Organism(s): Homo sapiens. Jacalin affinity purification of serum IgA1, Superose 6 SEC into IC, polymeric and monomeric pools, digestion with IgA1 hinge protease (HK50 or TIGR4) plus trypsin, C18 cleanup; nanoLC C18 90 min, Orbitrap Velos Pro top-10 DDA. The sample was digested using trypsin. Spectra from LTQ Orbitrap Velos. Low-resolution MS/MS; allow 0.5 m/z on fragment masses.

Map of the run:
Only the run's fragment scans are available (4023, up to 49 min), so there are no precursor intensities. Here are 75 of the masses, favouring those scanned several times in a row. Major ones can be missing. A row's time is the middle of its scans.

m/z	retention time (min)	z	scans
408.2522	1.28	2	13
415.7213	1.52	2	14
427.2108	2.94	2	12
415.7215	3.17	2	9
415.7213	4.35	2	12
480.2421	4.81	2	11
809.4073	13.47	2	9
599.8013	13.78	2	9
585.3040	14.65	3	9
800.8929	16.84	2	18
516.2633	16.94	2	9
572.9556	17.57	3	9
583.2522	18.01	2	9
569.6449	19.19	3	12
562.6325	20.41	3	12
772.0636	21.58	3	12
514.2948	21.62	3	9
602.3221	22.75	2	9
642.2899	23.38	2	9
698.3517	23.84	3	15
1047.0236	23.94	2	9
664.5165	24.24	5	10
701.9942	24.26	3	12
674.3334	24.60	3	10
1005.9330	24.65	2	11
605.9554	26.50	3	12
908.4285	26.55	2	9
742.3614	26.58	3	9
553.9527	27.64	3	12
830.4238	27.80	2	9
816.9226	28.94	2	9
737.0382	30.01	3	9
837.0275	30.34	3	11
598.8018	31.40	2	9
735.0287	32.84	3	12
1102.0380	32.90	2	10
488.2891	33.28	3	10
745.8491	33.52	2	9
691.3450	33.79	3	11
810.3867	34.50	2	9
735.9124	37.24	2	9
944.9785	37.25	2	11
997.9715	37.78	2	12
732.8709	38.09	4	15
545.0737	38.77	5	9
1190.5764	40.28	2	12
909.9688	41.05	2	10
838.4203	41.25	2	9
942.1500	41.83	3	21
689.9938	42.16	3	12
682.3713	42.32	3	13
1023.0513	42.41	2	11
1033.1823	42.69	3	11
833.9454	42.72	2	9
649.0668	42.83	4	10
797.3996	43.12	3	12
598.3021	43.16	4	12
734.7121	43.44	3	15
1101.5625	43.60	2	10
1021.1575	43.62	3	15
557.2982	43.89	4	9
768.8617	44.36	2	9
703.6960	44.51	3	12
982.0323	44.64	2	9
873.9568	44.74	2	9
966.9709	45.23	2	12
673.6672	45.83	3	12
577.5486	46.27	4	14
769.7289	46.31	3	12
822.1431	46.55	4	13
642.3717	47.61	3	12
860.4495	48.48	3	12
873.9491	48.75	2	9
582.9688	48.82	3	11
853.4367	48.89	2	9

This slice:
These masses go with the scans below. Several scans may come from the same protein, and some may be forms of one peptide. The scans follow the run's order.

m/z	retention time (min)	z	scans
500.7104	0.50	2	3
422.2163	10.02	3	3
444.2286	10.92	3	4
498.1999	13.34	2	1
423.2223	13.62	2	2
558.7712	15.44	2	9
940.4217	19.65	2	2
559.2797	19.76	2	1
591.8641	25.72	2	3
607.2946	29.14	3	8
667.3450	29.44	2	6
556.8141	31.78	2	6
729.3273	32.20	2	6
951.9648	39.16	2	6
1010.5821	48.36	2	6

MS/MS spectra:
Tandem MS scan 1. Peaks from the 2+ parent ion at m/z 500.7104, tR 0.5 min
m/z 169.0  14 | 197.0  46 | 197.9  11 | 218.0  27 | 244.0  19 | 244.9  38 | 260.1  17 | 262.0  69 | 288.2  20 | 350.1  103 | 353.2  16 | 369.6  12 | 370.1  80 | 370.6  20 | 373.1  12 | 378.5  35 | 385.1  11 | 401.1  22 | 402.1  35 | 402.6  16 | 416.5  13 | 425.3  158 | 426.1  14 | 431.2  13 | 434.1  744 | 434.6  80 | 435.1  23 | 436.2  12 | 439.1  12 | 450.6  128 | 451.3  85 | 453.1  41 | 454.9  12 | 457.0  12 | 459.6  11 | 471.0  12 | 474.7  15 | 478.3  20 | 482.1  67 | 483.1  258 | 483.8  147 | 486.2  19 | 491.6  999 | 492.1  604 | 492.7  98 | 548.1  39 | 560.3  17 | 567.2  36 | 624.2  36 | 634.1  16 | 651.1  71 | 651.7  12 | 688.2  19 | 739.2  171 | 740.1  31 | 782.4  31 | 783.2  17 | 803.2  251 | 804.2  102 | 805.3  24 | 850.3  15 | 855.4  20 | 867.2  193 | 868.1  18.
Fragment annotation: p-H2O 2+ = 491.6, y4 = 434.1, b8 = 867.2, b7 = 739.2, b3 = 350.1, b7 2+ = 370.1, y6 = 651.1, y2 = 262.0, b4 = 453.1, y5 = 548.1, y2-NH3 = 244.9, b6 = 624.2, b5 = 567.2, b7 M+1 = 740.1, b8 M+1 = 868.1
What it could be: {"HLVCNGDQD": "confident, 98%"}

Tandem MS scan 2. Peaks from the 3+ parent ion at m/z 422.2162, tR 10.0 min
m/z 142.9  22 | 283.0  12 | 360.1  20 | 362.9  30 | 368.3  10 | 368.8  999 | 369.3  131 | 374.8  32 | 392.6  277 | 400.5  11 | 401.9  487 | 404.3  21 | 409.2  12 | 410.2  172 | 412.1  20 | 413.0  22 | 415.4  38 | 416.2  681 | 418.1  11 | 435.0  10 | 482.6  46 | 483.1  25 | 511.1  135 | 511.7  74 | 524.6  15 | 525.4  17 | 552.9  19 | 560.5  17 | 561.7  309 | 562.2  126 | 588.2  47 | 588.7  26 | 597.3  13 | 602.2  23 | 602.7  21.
Fragment annotation: p-H2O 3+ = 416.2, y11 2+ = 561.7, y12-H2O 3+ = 392.6, y10 2+ = 511.1, y11-NH3 3+ or y11-H2O 3+ = 369.3, b2 = 142.9, y3 = 360.1, b5-H2O = 412.1
What it could be: {"AATGECTATVGKR": "confident, 99%"}

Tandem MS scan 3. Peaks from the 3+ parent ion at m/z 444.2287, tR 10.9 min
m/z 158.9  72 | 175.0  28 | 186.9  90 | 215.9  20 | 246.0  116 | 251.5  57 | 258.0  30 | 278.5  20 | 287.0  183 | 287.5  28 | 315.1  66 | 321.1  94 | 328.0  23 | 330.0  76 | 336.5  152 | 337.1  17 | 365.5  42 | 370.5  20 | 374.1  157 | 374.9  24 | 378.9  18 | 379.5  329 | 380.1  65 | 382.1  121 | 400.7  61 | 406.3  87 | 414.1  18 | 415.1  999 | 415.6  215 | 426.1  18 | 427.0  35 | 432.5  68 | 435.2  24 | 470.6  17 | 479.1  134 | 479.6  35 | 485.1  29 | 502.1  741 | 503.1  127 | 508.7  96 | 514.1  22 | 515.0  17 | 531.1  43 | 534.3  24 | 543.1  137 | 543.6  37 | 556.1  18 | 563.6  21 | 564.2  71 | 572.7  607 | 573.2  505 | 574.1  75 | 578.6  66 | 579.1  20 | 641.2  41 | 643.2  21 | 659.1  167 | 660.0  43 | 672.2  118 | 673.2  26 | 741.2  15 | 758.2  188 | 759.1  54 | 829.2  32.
Fragment annotation: b8 2+ = 415.1, y4 = 502.1, y10 2+ = 572.7, y5 = 573.2, b7 2+ = 379.5, b7 = 758.2, a3 or y5 2+ = 287.0, b6 = 659.1, y3 = 374.1, y6 2+ = 336.5, b10 2+ = 543.1, b9 2+ = 479.1, y4 M+1 = 503.1, y6 = 672.2, y2 = 246.0, y9 2+ = 508.7, b6-H2O 2+ = 321.1, b2 = 186.9, b8-H2O 2+ = 406.3, b6 2+ = 330.0, y5 M+1 = 574.1, a2 = 158.9, b11 2+ = 578.6, b3 = 315.1, y7 2+ = 400.7, y4 2+ = 251.5, b7 M+1 = 759.1, b6 M+1 = 660.0, b5 = 531.1, b6-H2O = 641.2, b4-NH3 = 427.0, b8 = 829.2, y4-NH3 = 485.1, y1 = 175.0, y6 M+1 = 673.2, y3 M+1 = 374.9, b5-NH3 = 514.1
What it could be: {"SVQESQVAQQAR": "confident, 99%"}

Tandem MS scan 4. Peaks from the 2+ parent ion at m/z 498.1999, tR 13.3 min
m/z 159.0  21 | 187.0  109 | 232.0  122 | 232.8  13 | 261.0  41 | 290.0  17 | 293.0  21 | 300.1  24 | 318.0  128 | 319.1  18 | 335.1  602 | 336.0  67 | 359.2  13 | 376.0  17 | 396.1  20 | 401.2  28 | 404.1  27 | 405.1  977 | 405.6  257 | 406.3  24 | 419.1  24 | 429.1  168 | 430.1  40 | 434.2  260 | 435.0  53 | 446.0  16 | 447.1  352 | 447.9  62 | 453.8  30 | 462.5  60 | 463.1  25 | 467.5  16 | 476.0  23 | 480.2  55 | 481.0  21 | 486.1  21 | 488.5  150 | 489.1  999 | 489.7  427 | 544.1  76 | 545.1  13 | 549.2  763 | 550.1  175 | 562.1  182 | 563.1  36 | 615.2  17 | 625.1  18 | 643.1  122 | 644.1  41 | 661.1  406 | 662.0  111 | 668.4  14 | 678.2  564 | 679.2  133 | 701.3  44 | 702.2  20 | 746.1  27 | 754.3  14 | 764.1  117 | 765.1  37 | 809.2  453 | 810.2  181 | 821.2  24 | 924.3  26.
Fragment annotation: p-H2O 2+ = 489.1, y7 2+ = 405.1, y5 = 549.2, y3 = 335.1, y6 = 678.2, y7 = 809.2, b6 = 661.1, b4 = 447.1, y4 = 434.2, b5 = 562.1, y7 M+1 = 810.2, y5 M+1 = 550.1, b4-H2O = 429.1, y6 M+1 = 679.2, b3 = 318.0, b6-H2O = 643.1, y2 = 232.0, b7 = 764.1, b6 M+1 = 662.0, b2 = 187.0, b5-H2O = 544.1, b4 M+1 = 447.9, y4 M+1 = 435.0, b6-H2O M+1 = 644.1, b4-H2O M+1 = 430.1, b7 M+1 = 765.1, b5 M+1 = 563.1, b7-H2O = 746.1, y8 = 924.3, a4 = 419.1, b3-H2O = 300.1, b8 = 821.2, a2 = 159.0, a3 = 290.0, b5-H2O M+1 = 545.1
What it could be: {"ADMEDVCGR": "confident, 99%"}

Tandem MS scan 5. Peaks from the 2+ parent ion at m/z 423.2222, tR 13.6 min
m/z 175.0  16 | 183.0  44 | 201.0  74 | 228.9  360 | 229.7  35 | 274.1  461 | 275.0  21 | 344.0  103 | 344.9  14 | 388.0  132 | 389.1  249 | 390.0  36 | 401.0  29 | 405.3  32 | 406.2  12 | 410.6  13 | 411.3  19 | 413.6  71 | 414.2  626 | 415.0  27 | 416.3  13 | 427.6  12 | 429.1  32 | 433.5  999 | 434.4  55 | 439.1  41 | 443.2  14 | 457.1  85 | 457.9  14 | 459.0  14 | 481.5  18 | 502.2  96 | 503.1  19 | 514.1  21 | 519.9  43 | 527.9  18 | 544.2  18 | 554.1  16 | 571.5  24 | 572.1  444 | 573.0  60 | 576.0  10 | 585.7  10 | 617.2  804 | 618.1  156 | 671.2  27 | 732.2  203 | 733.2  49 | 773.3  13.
Fragment annotation: y5 = 617.2, p-H2O 2+ = 414.2, y2 = 274.1, b5 = 572.1, b2 = 228.9, y3 = 389.1, y6 = 732.2, y5 M+1 = 618.1, b3 = 344.0, y4 = 502.2, b4 = 457.1, a2 = 201.0, b5 M+1 = 573.0, y6 M+1 = 733.2, b4-H2O = 439.1, y3 M+1 = 390.0, a4 = 429.1, b6 = 671.2, y4 M+1 = 503.1, b4 M+1 = 457.9
What it could be: {"IDDIDVR": "confident, 99%"}

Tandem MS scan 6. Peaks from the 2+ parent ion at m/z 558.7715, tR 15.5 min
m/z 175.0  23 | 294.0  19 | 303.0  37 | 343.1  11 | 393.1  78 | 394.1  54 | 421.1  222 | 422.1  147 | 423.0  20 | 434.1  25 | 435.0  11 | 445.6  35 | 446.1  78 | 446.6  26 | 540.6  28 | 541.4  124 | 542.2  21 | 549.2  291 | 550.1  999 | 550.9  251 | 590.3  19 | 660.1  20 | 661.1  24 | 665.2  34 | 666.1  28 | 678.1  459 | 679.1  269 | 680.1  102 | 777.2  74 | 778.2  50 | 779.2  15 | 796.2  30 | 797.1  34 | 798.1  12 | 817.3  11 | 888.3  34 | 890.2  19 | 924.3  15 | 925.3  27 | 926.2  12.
Fragment annotation: p-H2O 2+ = 550.1, y5 = 678.1, y4 = 549.2, b4-H2O = 421.1, y6 = 777.2, y2 = 303.0, y7 2+ = 445.6, b6-H2O = 665.2, b7-H2O = 796.2, b8-NH3 = 925.3, y3 = 434.1, y5-NH3 = 661.1, y1 = 175.0, y5-H2O = 660.1, b8-H2O = 924.3, b8-NH3 M+1 = 926.2
What it could be: {"EPLVEDMQR": "confident, 99%"}

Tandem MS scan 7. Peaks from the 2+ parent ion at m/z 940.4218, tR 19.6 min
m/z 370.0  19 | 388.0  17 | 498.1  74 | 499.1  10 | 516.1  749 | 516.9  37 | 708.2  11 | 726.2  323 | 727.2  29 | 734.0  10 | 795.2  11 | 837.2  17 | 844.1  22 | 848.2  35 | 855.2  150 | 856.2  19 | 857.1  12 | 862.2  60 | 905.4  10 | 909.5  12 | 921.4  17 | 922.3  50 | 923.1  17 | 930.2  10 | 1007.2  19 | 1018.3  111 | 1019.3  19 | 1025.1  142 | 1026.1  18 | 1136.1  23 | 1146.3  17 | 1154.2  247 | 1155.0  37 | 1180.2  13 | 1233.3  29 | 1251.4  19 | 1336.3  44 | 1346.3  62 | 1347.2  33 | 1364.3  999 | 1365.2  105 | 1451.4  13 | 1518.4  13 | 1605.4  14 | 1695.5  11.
Fragment annotation: b12 = 1364.3, y5 = 516.1, y7 = 726.2, b10 = 1154.2, y8 = 855.2, b9 = 1025.1, y9 = 1018.3, b12 M+1 = 1365.2, y5-H2O = 498.1, b12-H2O = 1346.3, b8 = 862.2, b10 M+1 = 1155.0, y15 2+ = 848.2, b12-H2O M+1 = 1347.2, y7 M+1 = 727.2, b10-H2O = 1136.1, b8-H2O = 844.1, b9-H2O = 1007.2, y9 M+1 = 1019.3, y8 M+1 = 856.2, b9 M+1 = 1026.1, b15 = 1605.4, b14 = 1518.4, b7 = 734.0
What it could be: {"AIDEDCSQYEPIPGSQK": "confident, 99%"}

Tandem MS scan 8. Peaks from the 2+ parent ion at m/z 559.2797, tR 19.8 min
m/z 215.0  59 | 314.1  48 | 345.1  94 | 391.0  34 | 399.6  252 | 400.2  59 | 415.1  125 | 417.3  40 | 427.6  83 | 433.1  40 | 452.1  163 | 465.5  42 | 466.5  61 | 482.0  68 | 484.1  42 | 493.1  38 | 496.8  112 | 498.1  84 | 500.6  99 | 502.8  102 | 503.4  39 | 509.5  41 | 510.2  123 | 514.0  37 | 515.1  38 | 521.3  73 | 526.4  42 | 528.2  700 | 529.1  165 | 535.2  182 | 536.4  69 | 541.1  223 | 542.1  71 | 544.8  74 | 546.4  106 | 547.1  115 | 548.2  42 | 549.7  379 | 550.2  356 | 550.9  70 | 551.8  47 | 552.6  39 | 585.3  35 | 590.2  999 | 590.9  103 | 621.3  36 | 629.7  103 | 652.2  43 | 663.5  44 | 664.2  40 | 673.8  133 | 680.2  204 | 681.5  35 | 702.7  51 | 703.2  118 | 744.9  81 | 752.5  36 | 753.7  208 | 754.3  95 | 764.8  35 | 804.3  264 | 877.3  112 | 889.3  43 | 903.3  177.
Fragment annotation: y5 = 590.2, b5 = 528.2, p-H2O 2+ = 550.2, y7 = 804.3, y8 = 903.3, b5 M+1 = 529.1, y8 2+ = 452.1, b4 = 415.1, b5-H2O = 510.2, y6 = 703.2, b2 = 215.0, b3 = 314.1, y4 = 493.1
What it could be: {"VDVTLPSSYH": "confident, 99%"}

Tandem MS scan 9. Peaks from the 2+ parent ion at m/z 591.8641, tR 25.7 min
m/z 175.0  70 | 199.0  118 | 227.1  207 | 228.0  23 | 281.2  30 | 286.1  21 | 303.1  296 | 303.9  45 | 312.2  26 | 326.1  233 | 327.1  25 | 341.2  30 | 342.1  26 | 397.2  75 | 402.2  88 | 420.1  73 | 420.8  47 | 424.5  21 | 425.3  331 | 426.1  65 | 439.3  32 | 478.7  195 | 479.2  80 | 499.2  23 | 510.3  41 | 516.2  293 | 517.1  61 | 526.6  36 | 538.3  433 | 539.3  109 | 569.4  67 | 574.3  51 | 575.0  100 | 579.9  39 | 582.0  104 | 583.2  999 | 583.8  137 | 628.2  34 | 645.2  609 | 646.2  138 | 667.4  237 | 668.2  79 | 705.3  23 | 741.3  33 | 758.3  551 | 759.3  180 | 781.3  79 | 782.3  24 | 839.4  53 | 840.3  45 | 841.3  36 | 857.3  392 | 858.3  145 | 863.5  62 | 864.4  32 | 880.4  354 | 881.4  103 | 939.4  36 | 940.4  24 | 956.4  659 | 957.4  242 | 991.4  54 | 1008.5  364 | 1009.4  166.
Fragment annotation: p-H2O 2+ = 583.2, y8 = 956.4, y5 = 645.2, y6 = 758.3, b5 = 538.3, y7 = 857.3, b9 = 1008.5, b8 = 880.4, b4 = 425.3, y2 = 303.1, y4 = 516.2, y8 M+1 = 957.4, b6 = 667.4, b3 = 326.1, b2 = 227.1, y8 2+ = 478.7, y6 M+1 = 759.3, b9 M+1 = 1009.4, y7 M+1 = 858.3, y5 M+1 = 646.2, p-NH3 2+ = 583.8, a2 = 199.0, b5 M+1 = 539.3, b8 M+1 = 881.4, y3 = 402.2, b7 = 781.3, b6 M+1 = 668.2, a4 = 397.2, y1 = 175.0, b4 M+1 = 426.1, b8-NH3 = 863.5, y4 M+1 = 517.1, b9-NH3 = 991.4, y7-H2O = 839.4, a5 = 510.3, y8-NH3 = 939.4, y5-NH3 = 628.2, y6-NH3 = 741.3, b8-NH3 M+1 = 864.4, y8-NH3 M+1 = 940.4, b7 M+1 = 782.3, y4-NH3 = 499.2, y2-NH3 = 286.1
What it could be: {"IIVVLENVQR": "confident, 99%"}

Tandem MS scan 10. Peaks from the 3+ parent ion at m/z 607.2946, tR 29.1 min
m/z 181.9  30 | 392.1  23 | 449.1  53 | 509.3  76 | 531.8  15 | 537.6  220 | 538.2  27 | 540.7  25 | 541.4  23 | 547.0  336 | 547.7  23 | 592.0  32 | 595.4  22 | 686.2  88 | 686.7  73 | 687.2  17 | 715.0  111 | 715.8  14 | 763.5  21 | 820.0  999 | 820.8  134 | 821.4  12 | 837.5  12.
Fragment annotation: b16 2+ = 820.0, b16 3+ = 547.0, b14 2+ = 715.0, b13 2+ = 686.2, y4 = 449.1, y1 = 181.9, b10 2+ = 540.7, y3 = 392.1, b15 2+ = 763.5
What it could be: {"KPDVSHGEMVSGFGPIY": "probable, 90%"}

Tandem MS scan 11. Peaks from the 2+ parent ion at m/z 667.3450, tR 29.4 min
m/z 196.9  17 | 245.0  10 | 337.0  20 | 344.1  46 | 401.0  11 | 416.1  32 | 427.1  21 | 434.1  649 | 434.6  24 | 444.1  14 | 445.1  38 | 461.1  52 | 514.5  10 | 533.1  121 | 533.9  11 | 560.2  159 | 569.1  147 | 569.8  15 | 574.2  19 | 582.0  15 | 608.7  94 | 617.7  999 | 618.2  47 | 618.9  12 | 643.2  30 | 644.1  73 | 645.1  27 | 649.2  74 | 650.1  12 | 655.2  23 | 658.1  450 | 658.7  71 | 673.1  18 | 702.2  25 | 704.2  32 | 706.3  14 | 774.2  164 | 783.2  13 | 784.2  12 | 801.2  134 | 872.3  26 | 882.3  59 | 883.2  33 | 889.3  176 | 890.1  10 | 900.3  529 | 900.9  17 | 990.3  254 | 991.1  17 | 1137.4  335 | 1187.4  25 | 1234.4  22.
Fragment annotation: y11 2+ = 617.7, y4 = 434.1, b8 = 900.3, p-H2O 2+ = 658.1, y10 = 1137.4, y9 = 990.3, y8 = 889.3, y7 = 774.2, b5 = 560.2, y10 2+ = 569.1, b7 = 801.2, y5 = 533.1, y11-H2O 2+ = 608.7, y6-NH3 = 644.1, b8-H2O = 882.3, b3 = 344.1, b4 = 445.1, y4-H2O = 416.1, y6-H2O = 643.2, y6-NH3 M+1 = 645.1, b11 = 1187.4, b6-H2O = 655.2, y11 = 1234.4, b4-H2O = 427.1, y3 = 337.0, y9 M+1 = 991.1
What it could be: {"VPFTDLQVPSCK": "confident, 99%"}

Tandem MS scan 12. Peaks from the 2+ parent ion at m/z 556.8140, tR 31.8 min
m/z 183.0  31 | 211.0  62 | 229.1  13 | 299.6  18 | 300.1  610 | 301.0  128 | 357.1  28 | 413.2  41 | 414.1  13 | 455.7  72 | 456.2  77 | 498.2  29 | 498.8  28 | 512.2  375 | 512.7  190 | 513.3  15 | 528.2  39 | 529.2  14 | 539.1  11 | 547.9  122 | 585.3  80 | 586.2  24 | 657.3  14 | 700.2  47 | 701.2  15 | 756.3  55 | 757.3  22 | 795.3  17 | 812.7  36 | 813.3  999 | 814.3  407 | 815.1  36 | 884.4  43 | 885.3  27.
Fragment annotation: b7 = 813.3, y3 = 300.1, b7 M+1 = 814.3, b9 2+ = 512.2, p-H2O 2+ = 547.9, b5 = 585.3, b4 = 456.2, b8 2+ = 455.7, b2-H2O = 211.0, y7 = 756.3, b6 = 700.2, y8 = 884.4, y4 = 413.2, y5 = 528.2, b3 = 357.1, y8 M+1 = 885.3, b5 M+1 = 586.2, y7 M+1 = 757.3, b6 M+1 = 701.2, y5 M+1 = 529.2, y4 M+1 = 414.1, b2 = 229.1
What it could be: {"DLKVEDIPLA": "confident, 99%"}

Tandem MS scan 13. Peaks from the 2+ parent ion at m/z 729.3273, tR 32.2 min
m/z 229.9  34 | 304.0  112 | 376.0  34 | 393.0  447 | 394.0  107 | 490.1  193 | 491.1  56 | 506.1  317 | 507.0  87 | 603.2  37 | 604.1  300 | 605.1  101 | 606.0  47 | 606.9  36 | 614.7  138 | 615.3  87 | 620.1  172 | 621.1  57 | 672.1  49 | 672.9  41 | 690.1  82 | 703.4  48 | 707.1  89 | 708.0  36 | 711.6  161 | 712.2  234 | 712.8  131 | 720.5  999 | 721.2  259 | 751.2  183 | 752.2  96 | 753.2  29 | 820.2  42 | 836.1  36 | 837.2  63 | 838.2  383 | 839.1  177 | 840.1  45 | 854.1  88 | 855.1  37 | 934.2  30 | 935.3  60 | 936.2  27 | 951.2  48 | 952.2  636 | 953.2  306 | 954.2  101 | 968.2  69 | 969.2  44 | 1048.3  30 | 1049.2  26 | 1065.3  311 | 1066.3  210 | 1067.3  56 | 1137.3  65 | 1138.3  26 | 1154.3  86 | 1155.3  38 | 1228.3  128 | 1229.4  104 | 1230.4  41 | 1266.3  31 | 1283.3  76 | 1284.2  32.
Fragment annotation: p-H2O 2+ = 720.5, y7 = 952.2, b3 = 393.0, y6 = 838.2, b4 = 506.1, y8 = 1065.3, y7 M+1 = 953.2, y4 = 604.1, p-NH3 2+ = 721.2, y8 M+1 = 1066.3, y3 = 490.1, y5 = 751.2, y6 M+1 = 839.1, b5 = 620.1, y9 2+ = 614.7, y9 = 1228.3, y2 = 304.0, b3 M+1 = 394.0, y9 M+1 = 1229.4, y4 M+1 = 605.1, y5 M+1 = 752.2, b6 = 707.1, b7 = 854.1, b4 M+1 = 507.0, b9 = 1154.3, b6-NH3 = 690.1, b10 = 1283.3, b8 = 968.2, b9-NH3 = 1137.3, b7-NH3 = 837.2, y7-NH3 = 935.3, b5 M+1 = 621.1, y3 M+1 = 491.1, y10 2+ = 672.1, b8-NH3 = 951.2, b8 M+1 = 969.2, y6-H2O = 820.2, b9 M+1 = 1155.3, b7 M+1 = 855.1, b5-NH3 = 603.2, b7-H2O = 836.1, b6 M+1 = 708.0, b2 = 229.9, b3-NH3 = 376.0, b10 M+1 = 1284.2, b10-NH3 = 1266.3, y7-H2O = 934.2, y8-NH3 = 1048.3, y7-NH3 M+1 = 936.2, b9-NH3 M+1 = 1138.3
What it could be: {"NDYLNSFNWER": "confident, 99%"}

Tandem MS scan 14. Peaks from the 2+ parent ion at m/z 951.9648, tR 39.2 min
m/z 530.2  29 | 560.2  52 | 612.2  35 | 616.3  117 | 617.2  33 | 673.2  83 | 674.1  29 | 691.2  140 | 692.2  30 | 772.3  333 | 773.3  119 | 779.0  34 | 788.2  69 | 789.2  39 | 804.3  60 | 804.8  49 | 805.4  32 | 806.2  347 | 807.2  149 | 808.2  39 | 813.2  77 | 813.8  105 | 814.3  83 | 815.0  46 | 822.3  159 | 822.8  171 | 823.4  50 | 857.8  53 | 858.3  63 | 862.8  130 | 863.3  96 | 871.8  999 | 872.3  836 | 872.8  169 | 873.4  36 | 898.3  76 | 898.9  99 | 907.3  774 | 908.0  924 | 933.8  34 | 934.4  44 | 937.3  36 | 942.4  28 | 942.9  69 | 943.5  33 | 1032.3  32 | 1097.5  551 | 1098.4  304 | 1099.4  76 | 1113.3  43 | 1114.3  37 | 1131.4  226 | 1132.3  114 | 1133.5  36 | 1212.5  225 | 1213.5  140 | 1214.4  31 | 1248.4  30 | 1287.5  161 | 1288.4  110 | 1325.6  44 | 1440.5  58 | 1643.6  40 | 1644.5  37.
Fragment annotation: b15 2+ = 871.8, b16 2+ = 907.3, y11 = 1097.5, b6 = 806.2, y8 = 772.3, y11 M+1 = 1098.4, b9 = 1131.4, y12 = 1212.5, b14 2+ = 822.8, b10 = 1287.5, b6 M+1 = 807.2, b5 = 691.2, y12 M+1 = 1213.5, y8 M+1 = 773.3, y7 = 616.3, b9 M+1 = 1132.3, b10 M+1 = 1288.4, y15 2+ = 813.8, b5-H2O = 673.2, p-H2O 2+ = 942.9, b6-H2O = 788.2, y14 = 1440.5, b4-H2O = 560.2, y15-H2O 2+ = 804.8, y13 = 1325.6, b14 = 1643.6, b14 M+1 = 1644.5, y7 M+1 = 617.2, b8 = 1032.3, b5 M+1 = 692.2, b5-H2O M+1 = 674.1
What it could be: {"EFWDLDPEVRPTSAVAA": "confident, 99%"}

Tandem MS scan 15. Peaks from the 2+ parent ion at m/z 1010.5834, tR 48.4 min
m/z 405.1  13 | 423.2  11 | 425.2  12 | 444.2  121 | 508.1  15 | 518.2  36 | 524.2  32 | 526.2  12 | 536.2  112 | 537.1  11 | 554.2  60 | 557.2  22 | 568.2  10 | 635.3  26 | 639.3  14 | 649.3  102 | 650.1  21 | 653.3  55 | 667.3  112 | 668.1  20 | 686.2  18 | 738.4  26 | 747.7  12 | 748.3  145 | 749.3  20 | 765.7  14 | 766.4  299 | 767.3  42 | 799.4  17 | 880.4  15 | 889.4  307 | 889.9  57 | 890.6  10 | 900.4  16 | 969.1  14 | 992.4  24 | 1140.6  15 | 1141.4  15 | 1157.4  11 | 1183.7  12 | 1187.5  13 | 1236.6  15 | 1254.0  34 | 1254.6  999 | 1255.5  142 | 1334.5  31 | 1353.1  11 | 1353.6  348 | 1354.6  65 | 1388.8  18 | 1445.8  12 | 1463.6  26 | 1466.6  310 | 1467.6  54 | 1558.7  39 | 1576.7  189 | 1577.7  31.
Fragment annotation: y11 = 1254.6, y12 = 1353.6, y13 = 1466.6, y16 2+ = 889.4, b7 = 766.4, b14 = 1576.7, b7-H2O = 748.3, y11 M+1 = 1255.5, y4 = 444.2, b6 = 667.3, b5-H2O = 536.2, b6-H2O = 649.3, y12 M+1 = 1354.6, b5 = 554.2, y13 M+1 = 1467.6, b7 M+1 = 767.3, b14-H2O = 1558.7, b14 M+1 = 1577.7, b12 = 1334.5, b13 = 1463.6, a7 = 738.4, b9 = 992.4, y5 = 557.2, b6-H2O M+1 = 650.1, b6 M+1 = 668.1, b7-H2O M+1 = 749.3, y7 = 799.4, y8 = 900.4, b5-H2O M+1 = 537.1
What it could be: {"ELPTIIVPEQTIEIPSIK": "confident, 99%"}

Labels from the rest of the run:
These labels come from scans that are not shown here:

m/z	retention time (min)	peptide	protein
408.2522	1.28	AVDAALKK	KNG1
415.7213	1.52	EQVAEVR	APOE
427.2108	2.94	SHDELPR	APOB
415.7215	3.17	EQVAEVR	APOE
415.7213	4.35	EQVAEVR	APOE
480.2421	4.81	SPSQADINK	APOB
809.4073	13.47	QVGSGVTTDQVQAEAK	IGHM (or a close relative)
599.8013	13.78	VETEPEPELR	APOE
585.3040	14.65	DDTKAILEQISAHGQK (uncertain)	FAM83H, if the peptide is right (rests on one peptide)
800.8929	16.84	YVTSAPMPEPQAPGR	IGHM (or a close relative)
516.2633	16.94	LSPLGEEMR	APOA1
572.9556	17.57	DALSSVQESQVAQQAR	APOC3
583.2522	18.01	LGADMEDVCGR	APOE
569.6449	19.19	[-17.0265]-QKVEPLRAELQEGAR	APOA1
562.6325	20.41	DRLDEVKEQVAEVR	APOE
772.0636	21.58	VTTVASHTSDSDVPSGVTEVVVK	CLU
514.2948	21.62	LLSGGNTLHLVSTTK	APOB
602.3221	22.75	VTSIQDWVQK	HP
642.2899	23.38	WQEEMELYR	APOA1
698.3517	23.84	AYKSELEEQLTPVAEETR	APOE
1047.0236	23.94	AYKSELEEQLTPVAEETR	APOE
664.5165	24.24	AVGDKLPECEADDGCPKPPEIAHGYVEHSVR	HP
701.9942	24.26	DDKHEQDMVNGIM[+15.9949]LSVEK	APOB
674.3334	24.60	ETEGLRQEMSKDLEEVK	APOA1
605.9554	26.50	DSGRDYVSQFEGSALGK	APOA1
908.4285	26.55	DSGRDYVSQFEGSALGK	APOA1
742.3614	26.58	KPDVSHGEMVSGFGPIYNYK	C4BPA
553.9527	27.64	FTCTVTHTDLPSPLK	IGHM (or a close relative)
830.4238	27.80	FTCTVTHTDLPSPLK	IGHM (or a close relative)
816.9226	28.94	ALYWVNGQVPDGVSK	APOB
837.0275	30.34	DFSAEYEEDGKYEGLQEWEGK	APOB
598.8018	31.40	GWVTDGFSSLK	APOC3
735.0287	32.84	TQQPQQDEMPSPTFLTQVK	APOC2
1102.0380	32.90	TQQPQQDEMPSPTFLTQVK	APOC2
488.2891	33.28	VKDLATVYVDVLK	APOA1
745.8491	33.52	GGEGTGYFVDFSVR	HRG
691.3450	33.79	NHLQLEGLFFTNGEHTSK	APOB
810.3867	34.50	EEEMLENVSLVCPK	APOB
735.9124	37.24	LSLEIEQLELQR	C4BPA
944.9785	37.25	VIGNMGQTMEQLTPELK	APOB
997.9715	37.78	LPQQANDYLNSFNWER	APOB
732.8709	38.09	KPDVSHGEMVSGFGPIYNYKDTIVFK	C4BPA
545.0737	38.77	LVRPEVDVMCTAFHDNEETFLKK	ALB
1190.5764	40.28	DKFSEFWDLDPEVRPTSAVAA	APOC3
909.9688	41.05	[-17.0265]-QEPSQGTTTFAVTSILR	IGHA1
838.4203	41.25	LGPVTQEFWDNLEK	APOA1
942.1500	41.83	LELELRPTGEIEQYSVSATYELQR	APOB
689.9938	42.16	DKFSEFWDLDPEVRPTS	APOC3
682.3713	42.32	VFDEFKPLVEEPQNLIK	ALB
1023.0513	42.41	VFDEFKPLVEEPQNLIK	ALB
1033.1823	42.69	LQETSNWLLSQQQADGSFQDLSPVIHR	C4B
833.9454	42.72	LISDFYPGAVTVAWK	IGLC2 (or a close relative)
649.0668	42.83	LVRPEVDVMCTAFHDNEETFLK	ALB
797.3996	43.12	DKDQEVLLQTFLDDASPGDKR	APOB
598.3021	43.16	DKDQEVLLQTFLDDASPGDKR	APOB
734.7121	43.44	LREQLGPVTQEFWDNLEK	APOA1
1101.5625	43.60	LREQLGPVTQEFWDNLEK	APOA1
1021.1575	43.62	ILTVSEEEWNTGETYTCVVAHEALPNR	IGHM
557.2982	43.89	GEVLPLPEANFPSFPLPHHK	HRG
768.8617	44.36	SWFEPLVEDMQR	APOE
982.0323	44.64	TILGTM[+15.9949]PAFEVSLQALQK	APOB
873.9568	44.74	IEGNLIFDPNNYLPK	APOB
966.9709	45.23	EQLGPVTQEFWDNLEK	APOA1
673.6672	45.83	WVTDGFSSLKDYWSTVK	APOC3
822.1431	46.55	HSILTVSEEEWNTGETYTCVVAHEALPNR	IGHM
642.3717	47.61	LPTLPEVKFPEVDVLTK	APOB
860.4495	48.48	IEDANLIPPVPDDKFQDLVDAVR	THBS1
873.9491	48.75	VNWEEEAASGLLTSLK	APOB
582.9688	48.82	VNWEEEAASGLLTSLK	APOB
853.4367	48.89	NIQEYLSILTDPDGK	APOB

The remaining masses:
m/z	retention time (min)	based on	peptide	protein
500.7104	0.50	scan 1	HLVCNGDQD	C8A
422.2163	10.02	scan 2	AATGECTATVGKR	KNG1
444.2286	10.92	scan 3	SVQESQVAQQAR	APOC3
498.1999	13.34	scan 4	ADMEDVCGR	APOE
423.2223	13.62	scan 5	IDDIDVR	APOB
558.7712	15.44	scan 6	EPLVEDMQR	APOE
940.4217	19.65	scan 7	AIDEDCSQYEPIPGSQK	C8A
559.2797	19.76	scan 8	VDVTLPSSYH	FCGBP
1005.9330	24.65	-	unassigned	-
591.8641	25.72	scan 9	IIVVLENVQR	APOB
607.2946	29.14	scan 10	KPDVSHGEMVSGFGPIY	C4BPA
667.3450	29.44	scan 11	VPFTDLQVPSCK	APOB
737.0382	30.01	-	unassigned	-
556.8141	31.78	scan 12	DLKVEDIPLA	APOB
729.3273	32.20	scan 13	NDYLNSFNWER	APOB
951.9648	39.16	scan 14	EFWDLDPEVRPTSAVAA	APOC3
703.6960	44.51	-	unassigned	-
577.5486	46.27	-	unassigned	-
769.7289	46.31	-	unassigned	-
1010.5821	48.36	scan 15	ELPTIIVPEQTIEIPSIK	APOB

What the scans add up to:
- Scans 1 and 7: 2 peptides of Complement component C8 alpha chain (C8A, P07357). These scans cover residues 112-120 and 135-151 of its 584 residues.
- Scans 3 and 14: 2 peptides of Apolipoprotein C-III (APOC3, P02656). These scans cover residues 49-60 and 83-99 of its 99 residues.
- Scans 4 and 6: 2 peptides of Apolipoprotein E (APOE, P02649). These scans cover residues 124-132 and 284-292 of its 317 residues.
- Scans 5, 9, 11, 12, 13 and 15: 6 peptides of Apolipoprotein B-100 (APOB, P04114). These scans cover residues 2088-2097, 2123-2133, 2695-2704, 3751-3762, 3851-3868 and 4123-4129 of its 4563 residues.